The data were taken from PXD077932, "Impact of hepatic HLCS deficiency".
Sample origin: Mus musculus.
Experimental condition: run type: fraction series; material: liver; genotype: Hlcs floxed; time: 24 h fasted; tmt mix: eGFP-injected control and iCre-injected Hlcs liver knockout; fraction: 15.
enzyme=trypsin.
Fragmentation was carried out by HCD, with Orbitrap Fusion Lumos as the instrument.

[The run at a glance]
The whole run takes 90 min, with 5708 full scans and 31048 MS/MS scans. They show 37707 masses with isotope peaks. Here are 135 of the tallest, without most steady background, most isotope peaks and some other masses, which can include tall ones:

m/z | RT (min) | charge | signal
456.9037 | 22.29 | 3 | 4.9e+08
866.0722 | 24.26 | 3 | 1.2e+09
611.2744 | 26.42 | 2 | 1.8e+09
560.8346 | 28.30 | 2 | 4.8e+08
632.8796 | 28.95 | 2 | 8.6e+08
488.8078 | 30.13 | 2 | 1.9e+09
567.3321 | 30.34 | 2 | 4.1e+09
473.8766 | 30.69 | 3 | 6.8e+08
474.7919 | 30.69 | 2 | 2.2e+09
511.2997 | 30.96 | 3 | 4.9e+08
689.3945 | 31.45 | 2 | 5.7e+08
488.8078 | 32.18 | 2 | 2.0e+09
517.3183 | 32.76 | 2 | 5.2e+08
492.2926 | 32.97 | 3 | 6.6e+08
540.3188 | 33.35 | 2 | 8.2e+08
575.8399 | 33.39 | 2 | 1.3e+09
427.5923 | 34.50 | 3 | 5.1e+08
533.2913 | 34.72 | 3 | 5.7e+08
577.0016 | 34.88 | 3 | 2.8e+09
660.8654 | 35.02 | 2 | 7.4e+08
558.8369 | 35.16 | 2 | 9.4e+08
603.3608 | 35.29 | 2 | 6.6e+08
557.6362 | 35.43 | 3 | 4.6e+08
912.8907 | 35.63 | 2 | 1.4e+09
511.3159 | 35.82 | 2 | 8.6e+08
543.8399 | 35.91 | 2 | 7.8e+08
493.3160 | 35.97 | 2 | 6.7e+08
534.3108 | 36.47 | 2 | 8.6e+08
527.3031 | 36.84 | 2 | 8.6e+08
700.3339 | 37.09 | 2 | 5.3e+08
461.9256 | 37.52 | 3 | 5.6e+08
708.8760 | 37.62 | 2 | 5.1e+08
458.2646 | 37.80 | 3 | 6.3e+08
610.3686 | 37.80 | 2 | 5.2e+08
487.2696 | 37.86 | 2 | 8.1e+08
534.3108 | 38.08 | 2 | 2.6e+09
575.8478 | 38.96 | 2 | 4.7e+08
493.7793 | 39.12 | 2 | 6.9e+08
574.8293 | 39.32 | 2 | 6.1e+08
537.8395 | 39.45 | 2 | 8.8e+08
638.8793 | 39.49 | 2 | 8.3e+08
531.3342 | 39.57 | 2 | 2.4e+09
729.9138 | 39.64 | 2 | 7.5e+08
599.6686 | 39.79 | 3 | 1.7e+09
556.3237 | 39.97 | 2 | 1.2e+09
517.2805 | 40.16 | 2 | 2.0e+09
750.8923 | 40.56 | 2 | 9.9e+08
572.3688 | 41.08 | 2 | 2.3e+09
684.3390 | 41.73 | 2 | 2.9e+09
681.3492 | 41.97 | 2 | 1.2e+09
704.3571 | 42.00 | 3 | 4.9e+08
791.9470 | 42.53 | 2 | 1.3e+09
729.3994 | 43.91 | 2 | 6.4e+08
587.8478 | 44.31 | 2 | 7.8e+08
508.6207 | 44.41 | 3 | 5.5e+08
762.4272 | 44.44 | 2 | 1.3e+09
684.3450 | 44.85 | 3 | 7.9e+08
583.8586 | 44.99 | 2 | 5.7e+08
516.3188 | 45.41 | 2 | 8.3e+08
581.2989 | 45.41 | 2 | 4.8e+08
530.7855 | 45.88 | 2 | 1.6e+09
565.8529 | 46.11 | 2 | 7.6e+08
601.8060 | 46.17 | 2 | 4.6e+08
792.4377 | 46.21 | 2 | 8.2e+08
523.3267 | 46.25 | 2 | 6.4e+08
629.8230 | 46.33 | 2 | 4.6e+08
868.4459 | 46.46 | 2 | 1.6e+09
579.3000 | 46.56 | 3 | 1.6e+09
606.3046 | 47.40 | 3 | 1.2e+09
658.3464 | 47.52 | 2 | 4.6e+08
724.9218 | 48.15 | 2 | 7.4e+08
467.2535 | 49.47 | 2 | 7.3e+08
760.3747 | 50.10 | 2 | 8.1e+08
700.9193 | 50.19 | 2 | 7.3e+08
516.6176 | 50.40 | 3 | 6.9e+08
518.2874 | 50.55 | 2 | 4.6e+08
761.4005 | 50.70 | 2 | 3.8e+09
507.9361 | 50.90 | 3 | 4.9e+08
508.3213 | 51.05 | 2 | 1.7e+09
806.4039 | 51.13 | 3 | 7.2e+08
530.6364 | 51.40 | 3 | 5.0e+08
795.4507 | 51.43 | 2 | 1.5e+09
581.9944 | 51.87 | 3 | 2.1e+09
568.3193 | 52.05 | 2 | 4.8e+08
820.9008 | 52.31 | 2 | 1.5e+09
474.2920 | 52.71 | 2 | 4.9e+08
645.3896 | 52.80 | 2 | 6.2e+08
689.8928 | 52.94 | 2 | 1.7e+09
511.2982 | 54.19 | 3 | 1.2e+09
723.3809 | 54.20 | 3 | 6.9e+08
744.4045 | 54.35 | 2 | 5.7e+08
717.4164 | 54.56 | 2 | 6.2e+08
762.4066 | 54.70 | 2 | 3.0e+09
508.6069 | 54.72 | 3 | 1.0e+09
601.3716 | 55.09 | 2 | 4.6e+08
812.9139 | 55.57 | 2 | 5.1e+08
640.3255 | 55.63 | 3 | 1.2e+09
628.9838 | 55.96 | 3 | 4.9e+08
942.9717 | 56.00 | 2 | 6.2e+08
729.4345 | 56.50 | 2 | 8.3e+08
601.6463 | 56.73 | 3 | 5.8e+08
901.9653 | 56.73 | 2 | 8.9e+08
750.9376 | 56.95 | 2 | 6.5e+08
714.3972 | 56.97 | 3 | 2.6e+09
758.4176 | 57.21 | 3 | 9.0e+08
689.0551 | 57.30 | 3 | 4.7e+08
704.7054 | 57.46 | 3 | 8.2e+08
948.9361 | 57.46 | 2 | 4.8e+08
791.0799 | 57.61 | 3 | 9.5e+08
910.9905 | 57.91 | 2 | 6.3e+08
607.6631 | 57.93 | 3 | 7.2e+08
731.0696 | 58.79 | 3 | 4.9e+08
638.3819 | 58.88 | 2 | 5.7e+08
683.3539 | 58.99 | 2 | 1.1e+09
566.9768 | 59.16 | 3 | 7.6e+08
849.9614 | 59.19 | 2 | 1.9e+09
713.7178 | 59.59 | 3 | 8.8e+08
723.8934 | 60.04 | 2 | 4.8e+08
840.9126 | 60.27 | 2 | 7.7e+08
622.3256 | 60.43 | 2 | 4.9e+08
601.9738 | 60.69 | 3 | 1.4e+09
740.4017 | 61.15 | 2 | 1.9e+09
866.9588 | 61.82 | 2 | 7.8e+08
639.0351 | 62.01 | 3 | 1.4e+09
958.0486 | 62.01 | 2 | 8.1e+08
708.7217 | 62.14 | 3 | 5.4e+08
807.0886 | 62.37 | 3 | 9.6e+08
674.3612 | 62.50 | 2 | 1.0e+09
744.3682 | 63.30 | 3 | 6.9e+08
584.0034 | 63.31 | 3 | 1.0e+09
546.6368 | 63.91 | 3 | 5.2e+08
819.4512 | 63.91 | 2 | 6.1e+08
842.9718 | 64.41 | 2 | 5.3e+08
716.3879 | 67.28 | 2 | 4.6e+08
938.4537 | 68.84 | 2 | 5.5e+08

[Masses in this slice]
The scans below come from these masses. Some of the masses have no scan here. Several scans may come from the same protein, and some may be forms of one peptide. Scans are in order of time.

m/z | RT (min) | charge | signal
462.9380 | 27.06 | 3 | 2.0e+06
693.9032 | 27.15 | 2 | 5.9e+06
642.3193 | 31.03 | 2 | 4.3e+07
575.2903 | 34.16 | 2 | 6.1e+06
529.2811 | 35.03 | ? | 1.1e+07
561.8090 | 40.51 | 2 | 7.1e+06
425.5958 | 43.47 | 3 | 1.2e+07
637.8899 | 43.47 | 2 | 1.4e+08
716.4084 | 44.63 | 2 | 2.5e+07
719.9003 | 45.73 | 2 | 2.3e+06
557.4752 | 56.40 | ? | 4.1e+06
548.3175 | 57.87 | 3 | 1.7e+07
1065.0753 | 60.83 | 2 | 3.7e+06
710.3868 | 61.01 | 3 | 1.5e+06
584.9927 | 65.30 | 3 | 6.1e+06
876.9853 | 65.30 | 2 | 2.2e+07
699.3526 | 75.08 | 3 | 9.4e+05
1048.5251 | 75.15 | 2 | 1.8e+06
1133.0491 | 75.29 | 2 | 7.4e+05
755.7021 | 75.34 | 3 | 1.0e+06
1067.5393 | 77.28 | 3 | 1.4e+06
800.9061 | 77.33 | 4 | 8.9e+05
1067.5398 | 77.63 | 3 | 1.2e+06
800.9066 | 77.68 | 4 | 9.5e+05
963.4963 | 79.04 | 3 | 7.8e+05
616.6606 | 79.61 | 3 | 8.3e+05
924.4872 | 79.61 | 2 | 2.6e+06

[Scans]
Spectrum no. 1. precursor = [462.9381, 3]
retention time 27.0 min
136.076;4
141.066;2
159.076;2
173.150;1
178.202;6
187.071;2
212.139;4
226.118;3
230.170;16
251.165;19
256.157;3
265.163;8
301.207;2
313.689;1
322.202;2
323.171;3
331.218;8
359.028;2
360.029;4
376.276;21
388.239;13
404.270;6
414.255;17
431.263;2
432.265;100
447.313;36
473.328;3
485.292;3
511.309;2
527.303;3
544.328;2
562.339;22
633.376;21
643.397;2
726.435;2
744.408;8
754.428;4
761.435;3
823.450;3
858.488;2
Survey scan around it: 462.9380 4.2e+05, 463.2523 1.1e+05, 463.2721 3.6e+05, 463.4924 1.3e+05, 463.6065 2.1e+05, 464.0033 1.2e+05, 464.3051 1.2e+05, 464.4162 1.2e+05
Interpretation: (+229.16)-TTPPQADAK(+229.16)
Chance of being right: 0.99
From: Acyl-CoA dehydrogenase family member 11 (Acad11, Q80XL6)
Matched peaks:
159.076 → internal AD-CO
187.071 → internal AD
226.118 → internal PQ
230.170 → cleaved tag
323.171 → internal PPQ
331.218 → b1
376.276 → y1
404.270 → a2
414.255 → b2-H2O
432.265 → b2
447.313 → y2
511.309 → b3-H2O
544.328 → y3-H2O
562.339 → y3
633.376 → y4
726.435 → a5
744.408 → y5-NH3
754.428 → b5
761.435 → y5
858.488 → y6

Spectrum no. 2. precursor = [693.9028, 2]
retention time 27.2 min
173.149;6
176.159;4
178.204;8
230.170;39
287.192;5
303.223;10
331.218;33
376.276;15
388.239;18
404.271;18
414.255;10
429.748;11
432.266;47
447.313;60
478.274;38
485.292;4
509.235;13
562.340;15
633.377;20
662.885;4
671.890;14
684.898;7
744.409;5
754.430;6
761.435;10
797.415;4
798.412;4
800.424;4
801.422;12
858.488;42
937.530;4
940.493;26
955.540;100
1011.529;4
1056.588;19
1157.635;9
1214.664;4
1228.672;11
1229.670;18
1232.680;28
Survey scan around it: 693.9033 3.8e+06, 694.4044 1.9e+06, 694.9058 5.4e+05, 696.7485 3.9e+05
Same neutral mass as scan 1, in a different charge state and at about the same time. Shared peaks include scan 1's b2, b5, y1, y2, y3, y4, y5 and y6.
Interpretation: (+229.16)-TTPPQADAK(+229.16)
Chance of being right: 0.99
From: Acyl-CoA dehydrogenase family member 11 (Acad11, Q80XL6)
Matched peaks:
230.170 → cleaved tag
303.223 → a1
331.218 → b1
376.276 → y1
404.271 → a2
414.255 → b2-H2O
429.748 → y6++
432.266 → b2
447.313 → y2
478.274 → y7++
509.235 → internal PPQAD
562.340 → y3
633.377 → y4
684.898 → parent-H2O++
744.409 → y5-NH3
754.430 → b5
761.435 → y5
858.488 → y6
937.530 → y7-H2O
940.493 → b7
955.540 → y7
1011.529 → b8
1056.588 → y8

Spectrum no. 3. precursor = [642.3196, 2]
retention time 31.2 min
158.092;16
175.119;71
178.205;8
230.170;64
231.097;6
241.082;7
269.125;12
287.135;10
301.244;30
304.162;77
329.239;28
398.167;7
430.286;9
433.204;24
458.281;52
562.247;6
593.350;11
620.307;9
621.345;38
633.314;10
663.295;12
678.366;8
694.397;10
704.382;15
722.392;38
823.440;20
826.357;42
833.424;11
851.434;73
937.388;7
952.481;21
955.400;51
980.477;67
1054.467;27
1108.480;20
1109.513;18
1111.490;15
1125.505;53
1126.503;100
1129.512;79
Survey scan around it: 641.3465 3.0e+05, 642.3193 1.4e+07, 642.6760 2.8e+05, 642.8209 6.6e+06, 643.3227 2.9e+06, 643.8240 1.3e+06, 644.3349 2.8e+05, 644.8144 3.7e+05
Interpretation: (+229.16)-VEYTEEER
Chance of being right: 0.99
From: Phenylalanine-4-hydroxylase (Pah, P16331)
Matched peaks:
158.092 → y1-NH3
175.119 → y1
230.170 → cleaved tag
231.097 → internal TE
287.135 → y2-NH3
301.244 → a1
304.162 → y2
329.239 → b1
430.286 → a2
433.204 → y3
458.281 → b2
562.247 → y4
593.350 → a3
621.345 → b3
633.314 → parent-H2O++
663.295 → y5
694.397 → a4
704.382 → b4-H2O
722.392 → b4
823.440 → a5
826.357 → y6
833.424 → b5-H2O
851.434 → b5
937.388 → y7-H2O
952.481 → a6
955.400 → y7
980.477 → b6
1109.513 → b7

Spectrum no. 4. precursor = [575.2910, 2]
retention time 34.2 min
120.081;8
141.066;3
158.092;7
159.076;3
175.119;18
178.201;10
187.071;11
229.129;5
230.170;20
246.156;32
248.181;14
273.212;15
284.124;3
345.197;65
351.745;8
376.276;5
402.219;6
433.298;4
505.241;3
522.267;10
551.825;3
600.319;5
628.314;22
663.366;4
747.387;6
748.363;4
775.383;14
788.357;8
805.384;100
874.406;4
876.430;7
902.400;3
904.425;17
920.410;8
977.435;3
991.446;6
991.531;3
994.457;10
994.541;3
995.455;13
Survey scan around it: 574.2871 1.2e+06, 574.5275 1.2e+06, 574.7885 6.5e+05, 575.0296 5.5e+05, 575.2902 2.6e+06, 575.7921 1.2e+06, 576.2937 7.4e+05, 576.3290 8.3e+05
Interpretation: (+229.16)-N(+0.98)GPEFEAR
Chance of being right: 0.99
From: Splicing factor 3A subunit 1 (Sf3a1, Q8K4Z5)
Matched peaks:
120.081 → Imm-F
158.092 → y1-NH3
175.119 → y1
229.129 → y2-NH3
230.170 → cleaved tag
246.156 → y2
284.124 → internal GPE
345.197 → b1
402.219 → b2
505.241 → y4-NH3
522.267 → y4
600.319 → a4
628.314 → b4
747.387 → a5
748.363 → y6
775.383 → b5
788.357 → y7-NH3
805.384 → y7
876.430 → a6
904.425 → b6

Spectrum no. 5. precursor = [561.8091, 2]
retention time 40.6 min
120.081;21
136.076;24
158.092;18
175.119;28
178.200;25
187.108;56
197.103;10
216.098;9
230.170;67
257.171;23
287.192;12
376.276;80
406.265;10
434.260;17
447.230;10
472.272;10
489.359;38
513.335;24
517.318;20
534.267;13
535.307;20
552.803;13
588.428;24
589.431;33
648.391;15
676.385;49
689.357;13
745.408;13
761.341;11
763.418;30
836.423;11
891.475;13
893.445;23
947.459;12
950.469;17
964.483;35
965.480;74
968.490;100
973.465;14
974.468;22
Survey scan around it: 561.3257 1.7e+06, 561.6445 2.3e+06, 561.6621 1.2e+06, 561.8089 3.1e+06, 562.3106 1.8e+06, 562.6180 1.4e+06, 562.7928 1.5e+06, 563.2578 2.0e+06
Interpretation: (+229.16)-GFEISQGR
Chance of being right: 0.99
From: Acyl-CoA dehydrogenase family member 11 (Acad11, Q80XL6)
Matched peaks:
120.081 → Imm-F
158.092 → y1-NH3
175.119 → y1
230.170 → cleaved tag
287.192 → b1
406.265 → a2
434.260 → b2
447.230 → y4
535.307 → a3
552.803 → parent-H2O++
648.391 → a4
676.385 → b4
689.357 → y6
745.408 → b5-H2O
763.418 → b5
836.423 → y7
891.475 → b6

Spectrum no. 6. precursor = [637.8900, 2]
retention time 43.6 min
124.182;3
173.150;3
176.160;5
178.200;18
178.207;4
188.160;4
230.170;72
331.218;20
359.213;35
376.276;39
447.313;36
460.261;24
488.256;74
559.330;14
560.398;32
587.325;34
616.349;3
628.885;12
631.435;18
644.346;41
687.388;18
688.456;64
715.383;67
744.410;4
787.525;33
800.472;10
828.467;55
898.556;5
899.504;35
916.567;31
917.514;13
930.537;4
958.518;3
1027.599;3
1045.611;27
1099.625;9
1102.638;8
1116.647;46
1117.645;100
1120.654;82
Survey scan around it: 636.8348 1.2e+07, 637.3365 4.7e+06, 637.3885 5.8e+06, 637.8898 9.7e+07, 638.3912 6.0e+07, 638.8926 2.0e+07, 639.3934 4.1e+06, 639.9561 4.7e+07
Interpretation: (+229.16)-EEVGALAK(+229.16)
Chance of being right: 0.99
From: Phenylalanine-4-hydroxylase (Pah, P16331)
Matched peaks:
230.170 → cleaved tag
331.218 → a1
359.213 → b1
376.276 → y1
447.313 → y2
460.261 → a2
488.256 → b2
559.330 → a3
560.398 → y3
587.325 → b3
616.349 → a4
628.885 → parent-H2O++
631.435 → y4
644.346 → b4
687.388 → a5
688.456 → y5
715.383 → b5
787.525 → y6
800.472 → a6
828.467 → b6
898.556 → y7-H2O
899.504 → b7
916.567 → y7

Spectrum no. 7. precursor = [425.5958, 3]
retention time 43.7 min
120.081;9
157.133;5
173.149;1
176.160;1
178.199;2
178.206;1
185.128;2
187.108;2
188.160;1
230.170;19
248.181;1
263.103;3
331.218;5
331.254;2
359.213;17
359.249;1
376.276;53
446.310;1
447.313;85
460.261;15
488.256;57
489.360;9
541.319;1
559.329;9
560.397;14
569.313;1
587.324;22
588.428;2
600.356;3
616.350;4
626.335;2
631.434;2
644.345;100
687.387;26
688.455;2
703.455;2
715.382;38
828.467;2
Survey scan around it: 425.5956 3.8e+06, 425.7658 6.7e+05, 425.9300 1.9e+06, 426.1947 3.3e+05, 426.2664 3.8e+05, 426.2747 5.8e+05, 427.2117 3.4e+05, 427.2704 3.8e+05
The same neutral mass as scan 6, at another charge and at about the same time. Recurring here: that scan's b4, b5, b6, y1, y2, y3, y4 and y5.
Interpretation: (+229.16)-EEVGALAK(+229.16)
Chance of being right: 0.99
From: Phenylalanine-4-hydroxylase (Pah, P16331)
Matched peaks:
157.133 → internal AL-CO
185.128 → internal AL
230.170 → cleaved tag
331.218 → a1
359.213 → b1
359.249 → y1-NH3
376.276 → y1
447.313 → y2
460.261 → a2
488.256 → b2
559.329 → a3
560.397 → y3
569.313 → b3-H2O
587.324 → b3
616.350 → a4
626.335 → b4-H2O
631.434 → y4
644.345 → b4
687.387 → a5
688.455 → y5
715.382 → b5
828.467 → b6

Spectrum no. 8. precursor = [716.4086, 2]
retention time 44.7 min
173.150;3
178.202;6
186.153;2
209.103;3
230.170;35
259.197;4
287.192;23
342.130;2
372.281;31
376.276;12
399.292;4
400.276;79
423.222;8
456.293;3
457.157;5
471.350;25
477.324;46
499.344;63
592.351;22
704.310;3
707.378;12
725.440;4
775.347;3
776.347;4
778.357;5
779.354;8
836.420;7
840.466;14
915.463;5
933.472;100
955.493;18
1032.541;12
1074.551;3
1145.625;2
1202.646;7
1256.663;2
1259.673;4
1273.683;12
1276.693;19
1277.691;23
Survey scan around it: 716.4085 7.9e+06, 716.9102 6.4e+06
Interpretation: (+229.16)-GLVPEDDTK(+229.16)
Chance of being right: 0.99
From: Splicing factor 3A subunit 1 (Sf3a1, Q8K4Z5)
Matched peaks:
230.170 → cleaved tag
259.197 → a1
287.192 → b1
342.130 → internal PED
372.281 → a2
376.276 → y1
400.276 → b2
457.157 → internal PEDD
471.350 → a3
477.324 → y2
499.344 → b3
592.351 → y3
707.378 → y4
725.440 → b5
836.420 → y5
840.466 → b6
915.463 → y6-H2O
933.472 → y6
955.493 → b7
1032.541 → y7
1145.625 → y8

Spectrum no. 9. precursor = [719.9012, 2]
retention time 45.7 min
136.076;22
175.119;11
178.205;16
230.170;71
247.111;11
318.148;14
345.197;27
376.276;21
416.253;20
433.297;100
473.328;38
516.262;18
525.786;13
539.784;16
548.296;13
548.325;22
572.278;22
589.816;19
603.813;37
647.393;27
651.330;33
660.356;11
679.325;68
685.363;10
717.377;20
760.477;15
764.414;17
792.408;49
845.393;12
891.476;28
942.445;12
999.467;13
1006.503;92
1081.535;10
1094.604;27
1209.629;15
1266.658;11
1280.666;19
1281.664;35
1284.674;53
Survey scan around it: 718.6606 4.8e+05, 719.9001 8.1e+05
Interpretation: (+229.16)-DGGGYIVN(+0.98)GK(+229.16)
Chance of being right: 0.99
From: Acyl-CoA dehydrogenase family member 11 (Acad11, Q80XL6)
Matched peaks:
136.076 → Imm-Y
230.170 → cleaved tag
345.197 → b1
376.276 → y1
433.297 → y2
516.262 → b4
548.325 → y3
647.393 → y4
651.330 → a5
679.325 → b5
760.477 → y5
764.414 → a6
792.408 → b6
891.476 → b7
1006.503 → b8
1094.604 → y9

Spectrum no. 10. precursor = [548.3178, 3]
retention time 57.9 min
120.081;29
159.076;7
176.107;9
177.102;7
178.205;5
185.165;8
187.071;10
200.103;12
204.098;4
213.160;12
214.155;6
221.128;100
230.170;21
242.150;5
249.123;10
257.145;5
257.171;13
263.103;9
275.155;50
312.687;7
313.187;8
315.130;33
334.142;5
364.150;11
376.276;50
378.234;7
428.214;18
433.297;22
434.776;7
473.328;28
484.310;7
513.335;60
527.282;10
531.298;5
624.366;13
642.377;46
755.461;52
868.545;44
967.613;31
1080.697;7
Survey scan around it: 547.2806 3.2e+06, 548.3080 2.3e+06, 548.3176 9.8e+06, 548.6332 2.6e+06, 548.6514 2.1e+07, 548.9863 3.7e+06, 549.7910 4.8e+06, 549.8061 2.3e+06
Interpretation: TFDAQIVIIEHK(+229.16)
Chance of being right: 0.99
From: Eukaryotic peptide chain release factor GTP-binding subunit ERF3A (Gspt1, Q8R050)
Matched peaks:
120.081 → Imm-F
159.076 → internal DA-CO
185.165 → internal IV-CO
187.071 → internal DA
200.103 → internal AQ
213.160 → internal IV
214.155 → internal QI-CO
221.128 → a2
230.170 → cleaved tag
242.150 → internal QI
249.123 → b2
257.171 → y2++
263.103 → internal FD
312.687 → y3-H2O++
313.187 → internal AQI
315.130 → internal DAQ
334.142 → internal FDA
364.150 → b3
376.276 → y1
378.234 → y4++
428.214 → internal DAQI
434.776 → y5++
484.310 → y6++
513.335 → y2
624.366 → y3-H2O
642.377 → y3
755.461 → y4
868.545 → y5
967.613 → y6
1080.697 → y7

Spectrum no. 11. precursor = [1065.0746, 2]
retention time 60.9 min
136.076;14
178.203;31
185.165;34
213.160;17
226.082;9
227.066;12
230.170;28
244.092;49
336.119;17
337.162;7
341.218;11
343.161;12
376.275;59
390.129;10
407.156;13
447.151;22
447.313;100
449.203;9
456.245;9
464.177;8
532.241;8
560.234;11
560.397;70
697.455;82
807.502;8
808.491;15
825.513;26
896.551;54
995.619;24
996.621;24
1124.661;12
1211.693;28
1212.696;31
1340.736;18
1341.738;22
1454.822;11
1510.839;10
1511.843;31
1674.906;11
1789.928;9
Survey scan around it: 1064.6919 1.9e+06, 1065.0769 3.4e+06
Interpretation: LVQDYGLESEVAQHLAK(+229.16)
Chance of being right: 0.99
From: Glycerol-3-phosphate dehydrogenase, mitochondrial (Gpd2, Q64521)
Matched peaks:
136.076 → Imm-Y
185.165 → a2
213.160 → b2
230.170 → cleaved tag
244.092 → internal QD
336.119 → internal DYG
337.162 → internal AQH
341.218 → b3
343.161 → internal VQD
376.275 → y1
407.156 → internal QDY
447.313 → y2
449.203 → internal DYGL
456.245 → b4
464.177 → internal QDYG
560.397 → y3
697.455 → y4
808.491 → y5-NH3
825.513 → y5
896.551 → y6
995.619 → y7
996.621 → y7 13C
1124.661 → y8
1211.693 → y9
1212.696 → y9 13C
1340.736 → y10
1341.738 → y10 13C
1510.839 → y12

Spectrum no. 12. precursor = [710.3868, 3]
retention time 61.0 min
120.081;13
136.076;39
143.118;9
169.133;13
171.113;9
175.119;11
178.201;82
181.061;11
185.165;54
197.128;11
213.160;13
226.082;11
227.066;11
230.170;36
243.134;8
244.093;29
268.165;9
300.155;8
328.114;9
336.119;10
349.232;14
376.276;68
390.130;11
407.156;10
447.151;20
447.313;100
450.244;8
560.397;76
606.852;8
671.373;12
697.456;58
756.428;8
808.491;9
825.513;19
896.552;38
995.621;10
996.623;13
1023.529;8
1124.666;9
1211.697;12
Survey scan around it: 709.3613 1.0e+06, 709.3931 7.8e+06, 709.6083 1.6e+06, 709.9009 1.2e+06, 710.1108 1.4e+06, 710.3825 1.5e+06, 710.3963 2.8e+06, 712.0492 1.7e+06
Same neutral mass as scan 11, in a different charge state and at about the same time. The peaks in common include scan 11's y2, y3, y4, y5, y6, y7, y8 and y9.
Interpretation: LVQDYGLESEVAQHLAK(+229.16)
Chance of being right: 0.99
From: Glycerol-3-phosphate dehydrogenase, mitochondrial (Gpd2, Q64521)
Matched peaks:
136.076 → Imm-Y
143.118 → internal GL-CO
171.113 → internal GL
185.165 → a2
213.160 → b2
230.170 → cleaved tag
243.134 → internal LE
244.093 → internal QD
300.155 → internal GLE
336.119 → internal DYG
349.232 → y4++
376.276 → y1
407.156 → internal QDY
447.313 → y2
450.244 → internal AQHL
560.397 → y3
697.456 → y4
808.491 → y5-NH3
825.513 → y5
896.552 → y6
995.621 → y7
1124.666 → y8
1211.697 → y9

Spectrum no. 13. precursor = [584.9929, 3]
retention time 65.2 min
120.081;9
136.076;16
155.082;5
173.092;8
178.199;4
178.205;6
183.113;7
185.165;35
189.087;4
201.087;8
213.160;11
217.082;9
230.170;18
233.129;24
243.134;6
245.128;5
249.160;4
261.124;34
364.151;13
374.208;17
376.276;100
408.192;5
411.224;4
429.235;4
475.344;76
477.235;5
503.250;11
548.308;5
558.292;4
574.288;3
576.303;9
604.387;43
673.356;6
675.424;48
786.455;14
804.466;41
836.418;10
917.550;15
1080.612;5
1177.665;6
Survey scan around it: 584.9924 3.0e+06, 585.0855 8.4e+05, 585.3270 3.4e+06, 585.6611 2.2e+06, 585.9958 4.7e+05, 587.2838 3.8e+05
Interpretation: LVSEFPYIEAEVK(+229.16)
Chance of being right: 0.99
From: Glycerol-3-phosphate dehydrogenase, mitochondrial (Gpd2, Q64521)
Matched peaks:
120.081 → Imm-F
136.076 → Imm-Y
173.092 → internal EA-CO
185.165 → a2
189.087 → internal SE-CO
201.087 → internal EA
213.160 → b2
217.082 → internal SE
230.170 → cleaved tag
233.129 → internal PY-CO
243.134 → internal IE
245.128 → internal FP
261.124 → internal PY
364.151 → internal SEF
374.208 → internal PYI
376.276 → y1
408.192 → internal FPY
411.224 → b4-H2O
429.235 → b4
475.344 → y2
477.235 → internal YIEA
503.250 → internal PYIE
548.308 → a5
558.292 → b5-H2O
574.288 → internal PYIEA
576.303 → b5
604.387 → y3
673.356 → b6
675.424 → y4
786.455 → y5-H2O
804.466 → y5
836.418 → b7
917.550 → y6
1080.612 → y7
1177.665 → y8

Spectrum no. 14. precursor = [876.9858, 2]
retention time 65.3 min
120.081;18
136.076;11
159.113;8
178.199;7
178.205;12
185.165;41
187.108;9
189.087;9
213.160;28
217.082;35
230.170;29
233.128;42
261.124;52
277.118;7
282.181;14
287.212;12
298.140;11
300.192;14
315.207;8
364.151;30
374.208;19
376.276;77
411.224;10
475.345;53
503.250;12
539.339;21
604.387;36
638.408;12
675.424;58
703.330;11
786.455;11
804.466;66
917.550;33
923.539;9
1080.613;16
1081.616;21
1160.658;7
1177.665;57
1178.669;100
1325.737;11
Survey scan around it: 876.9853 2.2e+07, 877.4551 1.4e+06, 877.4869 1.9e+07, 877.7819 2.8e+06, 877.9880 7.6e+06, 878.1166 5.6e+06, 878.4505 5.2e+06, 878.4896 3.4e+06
The same neutral mass as scan 13, at another charge and at about the same time. Shared peaks include scan 13's y1, y2, y3, y4, y5, y6, y7 and y8.
Interpretation: LVSEFPYIEAEVK(+229.16)
Chance of being right: 0.99
From: Glycerol-3-phosphate dehydrogenase, mitochondrial (Gpd2, Q64521)
Matched peaks:
120.081 → Imm-F
136.076 → Imm-Y
159.113 → internal VS-CO
185.165 → a2
187.108 → internal VS
189.087 → internal SE-CO
213.160 → b2
217.082 → internal SE
230.170 → cleaved tag
233.128 → internal PY-CO
261.124 → internal PY
277.118 → internal EF
282.181 → b3-H2O
300.192 → b3
364.151 → internal SEF
374.208 → internal PYI
376.276 → y1
411.224 → b4-H2O
475.345 → y2
503.250 → internal PYIE
604.387 → y3
675.424 → y4
703.330 → internal PYIEAE
786.455 → y5-H2O
804.466 → y5
917.550 → y6
1080.613 → y7
1081.616 → y7 13C
1177.665 → y8

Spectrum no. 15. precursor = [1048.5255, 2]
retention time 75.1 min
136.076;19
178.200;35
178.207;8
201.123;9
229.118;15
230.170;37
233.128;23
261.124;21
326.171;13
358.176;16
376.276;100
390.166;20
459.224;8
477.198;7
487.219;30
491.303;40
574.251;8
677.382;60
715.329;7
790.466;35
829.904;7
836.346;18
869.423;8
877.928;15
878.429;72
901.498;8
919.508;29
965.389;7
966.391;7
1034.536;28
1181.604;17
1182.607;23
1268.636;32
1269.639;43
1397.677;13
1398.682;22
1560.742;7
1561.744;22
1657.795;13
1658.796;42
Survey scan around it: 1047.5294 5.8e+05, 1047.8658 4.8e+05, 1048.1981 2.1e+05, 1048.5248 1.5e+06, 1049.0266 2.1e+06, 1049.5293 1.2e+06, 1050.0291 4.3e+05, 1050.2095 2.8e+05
Interpretation: LDLPPYESFDELWDK(+229.16)
Chance of being right: 0.99
From: E3 ubiquitin-protein ligase NEDD4 (Nedd4, P46935)
Matched peaks:
136.076 → Imm-Y
201.123 → a2
229.118 → b2
230.170 → cleaved tag
233.128 → internal PY-CO
261.124 → internal PY
326.171 → internal DLP
358.176 → internal PPY
376.276 → y1
390.166 → internal PYE
477.198 → internal PYES
487.219 → internal PPYE
491.303 → y2
574.251 → internal PPYES
677.382 → y3
790.466 → y4
877.928 → y12++
901.498 → y5-H2O
919.508 → y5
1034.536 → y6
1181.604 → y7
1182.607 → y7 13C
1268.636 → y8
1269.639 → y8 13C
1397.677 → y9
1398.682 → y9 13C
1560.742 → y10
1657.795 → y11

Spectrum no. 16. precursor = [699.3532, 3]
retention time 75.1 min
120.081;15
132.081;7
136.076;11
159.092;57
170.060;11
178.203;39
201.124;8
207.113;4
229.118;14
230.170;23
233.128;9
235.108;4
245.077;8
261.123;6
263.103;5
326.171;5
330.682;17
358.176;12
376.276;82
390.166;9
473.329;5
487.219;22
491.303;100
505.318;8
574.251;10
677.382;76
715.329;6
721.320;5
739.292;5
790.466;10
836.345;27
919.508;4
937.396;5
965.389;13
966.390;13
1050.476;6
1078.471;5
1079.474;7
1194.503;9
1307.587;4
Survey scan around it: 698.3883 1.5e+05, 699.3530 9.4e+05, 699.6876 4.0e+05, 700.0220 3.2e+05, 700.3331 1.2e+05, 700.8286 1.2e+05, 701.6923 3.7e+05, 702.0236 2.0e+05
The same neutral mass as scan 15, in a different charge state and at about the same time. The peaks in common include scan 15's b2, y1, y2, y3, y4 and y5.
Interpretation: LDLPPYESFDELWDK(+229.16)
Chance of being right: 0.90
From: E3 ubiquitin-protein ligase NEDD4 (Nedd4, P46935)
Matched peaks:
120.081 → Imm-F
136.076 → Imm-Y
159.092 → Imm-W
201.124 → a2
207.113 → internal SF-CO
229.118 → b2
230.170 → cleaved tag
233.128 → internal PY-CO
235.108 → internal SF
245.077 → internal DE
261.123 → internal PY
263.103 → internal FD
326.171 → internal DLP
330.682 → y3-NH3++
358.176 → internal PPY
376.276 → y1
390.166 → internal PYE
487.219 → internal PPYE
491.303 → y2
574.251 → internal PPYES
677.382 → y3
721.320 → internal PPYESF
739.292 → internal PYESFD
790.466 → y4
919.508 → y5

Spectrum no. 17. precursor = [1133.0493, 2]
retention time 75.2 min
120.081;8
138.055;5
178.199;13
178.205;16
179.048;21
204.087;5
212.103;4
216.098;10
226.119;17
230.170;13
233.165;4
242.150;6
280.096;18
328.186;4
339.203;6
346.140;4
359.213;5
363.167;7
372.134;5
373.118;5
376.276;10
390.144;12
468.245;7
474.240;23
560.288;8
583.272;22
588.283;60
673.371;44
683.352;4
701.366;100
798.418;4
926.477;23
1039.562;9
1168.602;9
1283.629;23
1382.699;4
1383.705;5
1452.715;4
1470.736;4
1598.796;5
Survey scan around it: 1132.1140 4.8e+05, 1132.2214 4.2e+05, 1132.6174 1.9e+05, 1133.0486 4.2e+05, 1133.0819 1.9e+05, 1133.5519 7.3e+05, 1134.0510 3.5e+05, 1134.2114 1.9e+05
Interpretation: (+229.16)-EDNIPQLEDVSQFLQTC(+57.02)
Chance of being right: 0.99
From: Phenylalanine-4-hydroxylase (Pah, P16331)
Matched peaks:
120.081 → Imm-F
179.048 → y1
216.098 → internal SQ
226.119 → internal PQ
230.170 → cleaved tag
242.150 → internal QL
280.096 → y2
339.203 → internal IPQ
359.213 → b1
363.167 → internal SQF
390.144 → y3-H2O
468.245 → internal PQLE
474.240 → b2
560.288 → a3
583.272 → internal PQLED
588.283 → b3
673.371 → a4
683.352 → b4-H2O
701.366 → b4
798.418 → b5
926.477 → b6
1039.562 → b7
1168.602 → b8
1283.629 → b9
1382.699 → b10
1383.705 → b10 13C
1452.715 → b11-NH3

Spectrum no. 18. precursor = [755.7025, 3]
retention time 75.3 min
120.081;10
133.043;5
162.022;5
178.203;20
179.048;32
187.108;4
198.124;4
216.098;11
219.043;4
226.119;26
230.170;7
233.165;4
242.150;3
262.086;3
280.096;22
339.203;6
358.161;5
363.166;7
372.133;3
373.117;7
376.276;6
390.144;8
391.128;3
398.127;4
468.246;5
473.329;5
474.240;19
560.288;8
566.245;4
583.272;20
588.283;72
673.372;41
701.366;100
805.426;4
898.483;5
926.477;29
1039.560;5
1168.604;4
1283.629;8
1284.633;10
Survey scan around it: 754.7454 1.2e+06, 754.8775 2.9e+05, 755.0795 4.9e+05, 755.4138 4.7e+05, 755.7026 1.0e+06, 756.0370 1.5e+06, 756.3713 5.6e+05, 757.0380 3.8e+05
Same neutral mass as scan 17, in a different charge state and at about the same time. Shared peaks include scan 17's b3, b4, b6, b7, b8, b9, y1 and y2.
Interpretation: (+229.16)-EDNIPQLEDVSQFLQTC(+57.02)
Chance of being right: 0.99
From: Phenylalanine-4-hydroxylase (Pah, P16331)
Matched peaks:
120.081 → Imm-F
133.043 → Imm-C(cam)
179.048 → y1
187.108 → internal VS
198.124 → internal PQ-CO
216.098 → internal SQ
226.119 → internal PQ
230.170 → cleaved tag
242.150 → internal QL
262.086 → y2-H2O
280.096 → y2
339.203 → internal IPQ
358.161 → internal LED
363.166 → internal SQF
390.144 → y3-H2O
391.128 → y3-NH3
468.246 → internal PQLE
474.240 → b2
560.288 → a3
583.272 → internal PQLED
588.283 → b3
673.372 → a4
701.366 → b4
898.483 → a6
926.477 → b6
1039.560 → b7
1168.604 → b8
1283.629 → b9
1284.633 → b9 13C

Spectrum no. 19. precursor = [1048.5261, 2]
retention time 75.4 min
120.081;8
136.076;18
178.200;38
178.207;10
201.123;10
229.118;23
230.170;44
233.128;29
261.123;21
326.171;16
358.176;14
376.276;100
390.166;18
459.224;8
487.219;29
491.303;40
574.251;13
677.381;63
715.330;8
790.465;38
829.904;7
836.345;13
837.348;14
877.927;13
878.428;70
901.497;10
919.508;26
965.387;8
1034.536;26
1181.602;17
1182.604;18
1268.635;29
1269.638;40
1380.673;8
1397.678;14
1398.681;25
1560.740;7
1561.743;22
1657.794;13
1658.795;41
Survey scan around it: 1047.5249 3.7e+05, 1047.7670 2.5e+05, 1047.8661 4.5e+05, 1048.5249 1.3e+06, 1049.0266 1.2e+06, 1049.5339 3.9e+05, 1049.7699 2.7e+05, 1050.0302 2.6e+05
The same neutral mass as scan 16, in a different charge state and at about the same time. The peaks in common include that scan's b2, y1, y2, y3, y4 and y5.
Interpretation: LDLPPYESFDELWDK(+229.16)
Chance of being right: 0.99
From: E3 ubiquitin-protein ligase NEDD4 (Nedd4, P46935)
Matched peaks:
120.081 → Imm-F
136.076 → Imm-Y
201.123 → a2
229.118 → b2
230.170 → cleaved tag
233.128 → internal PY-CO
261.123 → internal PY
326.171 → internal DLP
358.176 → internal PPY
376.276 → y1
390.166 → internal PYE
487.219 → internal PPYE
491.303 → y2
574.251 → internal PPYES
677.381 → y3
790.465 → y4
877.927 → y12++
901.497 → y5-H2O
919.508 → y5
1034.536 → y6
1181.602 → y7
1182.604 → y7 13C
1268.635 → y8
1269.638 → y8 13C
1397.678 → y9
1560.740 → y10
1657.794 → y11

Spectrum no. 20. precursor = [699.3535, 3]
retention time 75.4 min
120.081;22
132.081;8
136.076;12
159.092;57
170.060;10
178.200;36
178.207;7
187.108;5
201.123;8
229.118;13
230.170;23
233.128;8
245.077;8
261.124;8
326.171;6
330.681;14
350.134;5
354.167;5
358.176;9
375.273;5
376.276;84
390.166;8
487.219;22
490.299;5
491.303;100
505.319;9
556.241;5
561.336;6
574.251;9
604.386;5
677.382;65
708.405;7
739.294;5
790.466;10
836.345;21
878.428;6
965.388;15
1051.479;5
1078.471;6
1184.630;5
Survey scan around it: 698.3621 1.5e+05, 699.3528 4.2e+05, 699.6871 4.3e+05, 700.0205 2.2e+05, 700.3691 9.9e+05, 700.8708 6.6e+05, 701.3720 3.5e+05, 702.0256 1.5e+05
Same precursor as scan 16 and at about the same time. Shared peaks include scan 16's b2, y1, y2, y3 and y4.
Interpretation: LDLPPYESFDELWDK(+229.16)
Chance of being right: 0.85
From: E3 ubiquitin-protein ligase NEDD4 (Nedd4, P46935)
Matched peaks:
120.081 → Imm-F
136.076 → Imm-Y
159.092 → Imm-W
201.123 → a2
229.118 → b2
230.170 → cleaved tag
233.128 → internal PY-CO
245.077 → internal DE
261.124 → internal PY
326.171 → internal DLP
330.681 → y3-NH3++
350.134 → internal SFD
358.176 → internal PPY
376.276 → y1
390.166 → internal PYE
487.219 → internal PPYE
491.303 → y2
574.251 → internal PPYES
677.382 → y3
739.294 → internal PYESFD
790.466 → y4

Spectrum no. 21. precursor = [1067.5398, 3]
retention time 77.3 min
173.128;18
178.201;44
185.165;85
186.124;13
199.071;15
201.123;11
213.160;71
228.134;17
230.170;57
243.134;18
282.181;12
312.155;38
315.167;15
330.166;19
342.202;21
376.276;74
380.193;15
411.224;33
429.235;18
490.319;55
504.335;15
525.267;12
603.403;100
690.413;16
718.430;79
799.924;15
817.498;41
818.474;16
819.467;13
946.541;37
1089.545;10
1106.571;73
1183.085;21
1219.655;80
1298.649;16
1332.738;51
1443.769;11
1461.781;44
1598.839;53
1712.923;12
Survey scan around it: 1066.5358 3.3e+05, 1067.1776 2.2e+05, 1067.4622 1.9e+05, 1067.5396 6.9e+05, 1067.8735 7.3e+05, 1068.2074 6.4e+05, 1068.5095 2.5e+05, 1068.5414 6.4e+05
Interpretation: VLESINVQM(+15.99)DENTLHEILC(+57.02)EVDLNK(+229.16)
Chance of being right: 0.99
From: Glycerol-3-phosphate dehydrogenase, mitochondrial (Gpd2, Q64521)
Matched peaks:
173.128 → internal SI-CO
185.165 → a2
201.123 → internal SI
213.160 → b2
228.134 → internal IN
230.170 → cleaved tag
243.134 → internal LE
312.155 → internal LES-H2O
315.167 → internal SIN
330.166 → internal LES
342.202 → b3
376.276 → y1
380.193 → internal LHE
411.224 → b4-H2O
429.235 → b4
490.319 → y2
603.403 → y3
718.430 → y4
799.924 → y11++
817.498 → y5
946.541 → y6
1089.545 → y7-NH3
1106.571 → y7
1219.655 → y8
1332.738 → y9
1443.769 → y10-H2O
1461.781 → y10
1598.839 → y11

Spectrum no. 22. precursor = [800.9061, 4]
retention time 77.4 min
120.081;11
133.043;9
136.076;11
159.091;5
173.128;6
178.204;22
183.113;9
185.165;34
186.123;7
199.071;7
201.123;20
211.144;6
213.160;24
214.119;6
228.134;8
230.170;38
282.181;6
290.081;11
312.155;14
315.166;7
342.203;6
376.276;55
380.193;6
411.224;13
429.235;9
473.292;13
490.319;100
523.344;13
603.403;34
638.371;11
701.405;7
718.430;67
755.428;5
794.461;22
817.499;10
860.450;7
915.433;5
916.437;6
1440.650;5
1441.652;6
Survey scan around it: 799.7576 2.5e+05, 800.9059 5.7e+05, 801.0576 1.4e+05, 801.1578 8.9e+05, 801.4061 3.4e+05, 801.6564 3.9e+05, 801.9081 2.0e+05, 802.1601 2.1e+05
The same neutral mass as scan 21, in a different charge state and at about the same time. Recurring here: scan 21's b2, b3, b4, y1, y2, y3, y4 and y5.
Interpretation: VLESINVQM(+15.99)DENTLHEILC(+57.02)EVDLNK(+229.16)
Chance of being right: 0.85
From: Glycerol-3-phosphate dehydrogenase, mitochondrial (Gpd2, Q64521)
Matched peaks:
133.043 → Imm-C(cam)
173.128 → internal SI-CO
183.113 → internal SI-H2O
185.165 → a2
186.123 → internal NV-CO
201.123 → internal SI
213.160 → b2
214.119 → internal NV
228.134 → internal IN
230.170 → cleaved tag
290.081 → internal C(+57.02)E
315.166 → internal SIN
342.203 → b3
376.276 → y1
380.193 → internal LHE
411.224 → b4-H2O
429.235 → b4
473.292 → y2-NH3
490.319 → y2
603.403 → y3
701.405 → y4-NH3
718.430 → y4
755.428 → b7
817.499 → y5

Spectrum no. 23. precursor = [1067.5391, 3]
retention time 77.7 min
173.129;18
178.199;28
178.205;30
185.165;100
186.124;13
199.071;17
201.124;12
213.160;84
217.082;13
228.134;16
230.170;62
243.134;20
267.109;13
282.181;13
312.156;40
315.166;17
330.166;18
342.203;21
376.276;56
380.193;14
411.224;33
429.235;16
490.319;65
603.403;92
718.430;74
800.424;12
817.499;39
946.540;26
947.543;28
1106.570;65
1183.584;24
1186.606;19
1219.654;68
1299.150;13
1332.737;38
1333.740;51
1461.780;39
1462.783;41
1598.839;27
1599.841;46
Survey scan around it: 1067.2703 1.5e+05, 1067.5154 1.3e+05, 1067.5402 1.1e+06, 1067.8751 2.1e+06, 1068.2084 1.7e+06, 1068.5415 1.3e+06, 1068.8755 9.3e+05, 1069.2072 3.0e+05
The same neutral mass as scan 22, at another charge and at about the same time. Recurring here: scan 22's b2, b3, b4, y1, y2, y3, y4 and y5.
Interpretation: VLESINVQM(+15.99)DENTLHEILC(+57.02)EVDLNK(+229.16)
Chance of being right: 0.98
From: Glycerol-3-phosphate dehydrogenase, mitochondrial (Gpd2, Q64521)
Matched peaks:
173.129 → internal SI-CO
185.165 → a2
199.071 → internal ES-H2O
201.124 → internal SI
213.160 → b2
217.082 → internal ES
228.134 → internal IN
230.170 → cleaved tag
243.134 → internal LE
267.109 → internal HE
312.156 → internal LES-H2O
315.166 → internal SIN
330.166 → internal LES
342.203 → b3
376.276 → y1
380.193 → internal LHE
411.224 → b4-H2O
429.235 → b4
490.319 → y2
603.403 → y3
718.430 → y4
817.499 → y5
946.540 → y6
947.543 → y6 13C
1106.570 → y7
1219.654 → y8
1332.737 → y9
1333.740 → y9 13C
1461.780 → y10
1462.783 → y10 13C
1598.839 → y11
1599.841 → y11 13C

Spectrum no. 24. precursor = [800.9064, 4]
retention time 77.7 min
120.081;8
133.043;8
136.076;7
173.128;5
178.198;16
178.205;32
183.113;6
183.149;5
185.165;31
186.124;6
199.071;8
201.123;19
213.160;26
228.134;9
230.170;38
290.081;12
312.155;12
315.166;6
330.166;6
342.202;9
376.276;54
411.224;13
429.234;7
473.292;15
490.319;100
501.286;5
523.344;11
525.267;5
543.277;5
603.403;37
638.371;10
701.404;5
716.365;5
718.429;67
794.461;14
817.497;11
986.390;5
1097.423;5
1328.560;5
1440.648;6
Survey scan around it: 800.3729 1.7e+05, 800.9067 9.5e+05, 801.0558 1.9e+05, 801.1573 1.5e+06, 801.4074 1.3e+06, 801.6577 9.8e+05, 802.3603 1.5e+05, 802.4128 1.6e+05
Same neutral mass as scan 23, in a different charge state and at about the same time. The peaks in common include that scan's b2, b3, b4, y1, y2, y3, y4 and y5.
Interpretation: VLESINVQM(+15.99)DENTLHEILC(+57.02)EVDLNK(+229.16)
Chance of being right: 0.85
From: Glycerol-3-phosphate dehydrogenase, mitochondrial (Gpd2, Q64521)
Matched peaks:
133.043 → Imm-C(cam)
173.128 → internal SI-CO
183.113 → internal SI-H2O
185.165 → a2
201.123 → internal SI
213.160 → b2
228.134 → internal IN
230.170 → cleaved tag
290.081 → internal C(+57.02)E
312.155 → internal LES-H2O
315.166 → internal SIN
330.166 → internal LES
342.202 → b3
376.276 → y1
411.224 → b4-H2O
429.234 → b4
473.292 → y2-NH3
490.319 → y2
603.403 → y3
701.404 → y4-NH3
718.429 → y4
817.497 → y5

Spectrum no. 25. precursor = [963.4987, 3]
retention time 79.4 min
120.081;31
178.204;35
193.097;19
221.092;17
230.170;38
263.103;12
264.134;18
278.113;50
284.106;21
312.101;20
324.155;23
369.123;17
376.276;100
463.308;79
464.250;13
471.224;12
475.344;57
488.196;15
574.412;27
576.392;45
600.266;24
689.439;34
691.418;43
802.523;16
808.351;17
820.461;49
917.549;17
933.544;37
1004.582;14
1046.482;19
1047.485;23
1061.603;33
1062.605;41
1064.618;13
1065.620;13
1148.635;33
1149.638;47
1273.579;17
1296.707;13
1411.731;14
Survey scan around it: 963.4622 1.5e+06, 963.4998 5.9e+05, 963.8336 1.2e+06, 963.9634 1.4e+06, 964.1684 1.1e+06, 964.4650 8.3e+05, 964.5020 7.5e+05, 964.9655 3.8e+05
Interpretation: EPPPEFEFIADPPSISAFDLDVVK(+229.16)
Chance of being right: 0.90
From: Splicing factor 3A subunit 1 (Sf3a1, Q8K4Z5)
Matched peaks:
120.081 → Imm-F
230.170 → cleaved tag
324.155 → b3
376.276 → y1
471.224 → internal PPEF
475.344 → y2
574.412 → y3
600.266 → internal PPEFE
689.439 → y4
802.523 → y5
808.351 → b7-H2O
917.549 → y6
1064.618 → y7
1065.620 → y7 13C

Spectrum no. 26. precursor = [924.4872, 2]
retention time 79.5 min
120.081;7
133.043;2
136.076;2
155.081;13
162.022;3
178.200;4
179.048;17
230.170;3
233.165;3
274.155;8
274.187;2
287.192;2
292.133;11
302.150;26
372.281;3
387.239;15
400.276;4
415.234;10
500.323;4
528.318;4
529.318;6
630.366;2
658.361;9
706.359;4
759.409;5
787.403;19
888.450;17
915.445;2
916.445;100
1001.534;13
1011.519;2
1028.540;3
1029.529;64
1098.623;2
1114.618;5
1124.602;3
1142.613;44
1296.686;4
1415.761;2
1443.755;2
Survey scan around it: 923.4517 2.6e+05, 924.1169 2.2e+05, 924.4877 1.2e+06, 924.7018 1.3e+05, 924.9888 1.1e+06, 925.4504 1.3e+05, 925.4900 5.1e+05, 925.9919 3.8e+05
Interpretation: (+229.16)-GIEEEEILPGFILC(+57.02)
Chance of being right: 0.99
From: Eukaryotic peptide chain release factor GTP-binding subunit ERF3A (Gspt1, Q8R050) (or a close relative)
Matched peaks:
120.081 → Imm-F
133.043 → Imm-C(cam)
155.081 → internal PG
179.048 → y1
230.170 → cleaved tag
287.192 → b1
292.133 → y2
302.150 → internal PGF
372.281 → a2
400.276 → b2
415.234 → internal LPGF
528.318 → internal PGFIL
529.318 → b3
630.366 → a4
658.361 → b4
706.359 → y6
759.409 → a5
787.403 → b5
888.450 → a6
916.445 → b6
1001.534 → a7
1011.519 → b7-H2O
1029.529 → b7
1114.618 → a8
1124.602 → b8-H2O
1142.613 → b8
1296.686 → b10
1415.761 → a11
1443.755 → b11

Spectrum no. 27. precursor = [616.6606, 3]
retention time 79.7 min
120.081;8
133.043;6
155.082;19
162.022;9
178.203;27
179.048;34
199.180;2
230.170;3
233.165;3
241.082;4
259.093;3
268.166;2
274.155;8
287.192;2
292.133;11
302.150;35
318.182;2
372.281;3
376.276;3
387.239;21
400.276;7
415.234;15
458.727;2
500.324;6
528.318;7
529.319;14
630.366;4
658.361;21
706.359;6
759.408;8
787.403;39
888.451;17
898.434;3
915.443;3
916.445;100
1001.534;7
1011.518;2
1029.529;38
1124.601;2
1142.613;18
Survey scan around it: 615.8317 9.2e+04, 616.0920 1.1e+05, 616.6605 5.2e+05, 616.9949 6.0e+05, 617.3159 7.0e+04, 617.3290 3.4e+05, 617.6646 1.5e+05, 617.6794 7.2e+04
The same neutral mass as scan 26, in a different charge state and at about the same time. Shared peaks include that scan's b4, b5, b6, b7, b8, y1, y2 and y6.
Interpretation: (+229.16)-GIEEEEILPGFILC(+57.02)
Chance of being right: 0.99
From: Eukaryotic peptide chain release factor GTP-binding subunit ERF3A (Gspt1, Q8R050) (or a close relative)
Matched peaks:
120.081 → Imm-F
133.043 → Imm-C(cam)
155.082 → internal PG
179.048 → y1
230.170 → cleaved tag
241.082 → internal EE-H2O
259.093 → internal EE
268.166 → internal LPG
287.192 → b1
292.133 → y2
302.150 → internal PGF
318.182 → internal GFI
372.281 → a2
400.276 → b2
415.234 → internal LPGF
528.318 → internal PGFIL
529.319 → b3
630.366 → a4
658.361 → b4
706.359 → y6
759.408 → a5
787.403 → b5
888.451 → a6
898.434 → b6-H2O
916.445 → b6
1001.534 → a7
1011.518 → b7-H2O
1029.529 → b7
1124.601 → b8-H2O
1142.613 → b8

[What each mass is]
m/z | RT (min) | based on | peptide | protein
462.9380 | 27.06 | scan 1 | (+229.16)-TTPPQADAK(+229.16) | Acad11
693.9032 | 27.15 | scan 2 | (+229.16)-TTPPQADAK(+229.16) | Acad11
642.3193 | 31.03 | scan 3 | (+229.16)-VEYTEEER | Pah
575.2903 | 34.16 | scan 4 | (+229.16)-N(+0.98)GPEFEAR | Sf3a1
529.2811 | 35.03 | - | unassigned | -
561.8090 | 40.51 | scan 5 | (+229.16)-GFEISQGR | Acad11
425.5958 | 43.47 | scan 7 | (+229.16)-EEVGALAK(+229.16) | Pah
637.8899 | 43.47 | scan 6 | (+229.16)-EEVGALAK(+229.16) | Pah
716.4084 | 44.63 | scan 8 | (+229.16)-GLVPEDDTK(+229.16) | Sf3a1
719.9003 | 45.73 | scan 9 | (+229.16)-DGGGYIVN(+0.98)GK(+229.16) | Acad11
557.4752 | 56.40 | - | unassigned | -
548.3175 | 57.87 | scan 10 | TFDAQIVIIEHK(+229.16) | Gspt1
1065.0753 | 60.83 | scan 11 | LVQDYGLESEVAQHLAK(+229.16) | Gpd2
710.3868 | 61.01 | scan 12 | LVQDYGLESEVAQHLAK(+229.16) | Gpd2
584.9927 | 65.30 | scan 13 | LVSEFPYIEAEVK(+229.16) | Gpd2
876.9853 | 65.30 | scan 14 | LVSEFPYIEAEVK(+229.16) | Gpd2
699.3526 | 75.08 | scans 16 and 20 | LDLPPYESFDELWDK(+229.16) | Nedd4
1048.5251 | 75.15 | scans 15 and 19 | LDLPPYESFDELWDK(+229.16) | Nedd4
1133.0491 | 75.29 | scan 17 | (+229.16)-EDNIPQLEDVSQFLQTC(+57.02) | Pah
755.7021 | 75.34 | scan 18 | (+229.16)-EDNIPQLEDVSQFLQTC(+57.02) | Pah
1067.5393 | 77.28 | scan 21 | VLESINVQM(+15.99)DENTLHEILC(+57.02)EVDLNK(+229.16) | Gpd2
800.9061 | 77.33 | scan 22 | VLESINVQM(+15.99)DENTLHEILC(+57.02)EVDLNK(+229.16) | Gpd2
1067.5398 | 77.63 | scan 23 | VLESINVQM(+15.99)DENTLHEILC(+57.02)EVDLNK(+229.16) | Gpd2
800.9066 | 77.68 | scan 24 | VLESINVQM(+15.99)DENTLHEILC(+57.02)EVDLNK(+229.16) | Gpd2
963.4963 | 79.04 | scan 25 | EPPPEFEFIADPPSISAFDLDVVK(+229.16) | Sf3a1
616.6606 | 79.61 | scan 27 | (+229.16)-GIEEEEILPGFILC(+57.02) | Gspt1 (or a close relative)
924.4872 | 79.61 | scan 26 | (+229.16)-GIEEEEILPGFILC(+57.02) | Gspt1 (or a close relative)

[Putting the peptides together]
- Scans 1, 2, 5 and 9: 3 peptides of Acyl-CoA dehydrogenase family member 11 (Acad11, Q80XL6). These scans cover residues 360-368, 525-534 and 619-626 of its 779 residues.
- Scans 3, 6, 7, 17 and 18: 3 peptides of Phenylalanine-4-hydroxylase (Pah, P16331). These scans cover residues 43-50, 177-184 and 221-237 of its 453 residues.
- Scans 4, 8 and 25: 3 peptides of Splicing factor 3A subunit 1 (Sf3a1, Q8K4Z5). These scans cover residues 63-70, 145-168 and 532-540 of its 791 residues.
- Scans 10, 26 and 27: 2 peptides of Eukaryotic peptide chain release factor GTP-binding subunit ERF3A (Gspt1, Q8R050). These scans cover residues 505-518 and 529-540 of its 636 residues. 1 of the peptides could also come from a close relative.
- Scans 11, 12, 13, 14, 21, 22, 23 and 24: 3 peptides of Glycerol-3-phosphate dehydrogenase, mitochondrial (Gpd2, Q64521). These scans cover residues 483-499, 526-538 and 651-675 of its 727 residues.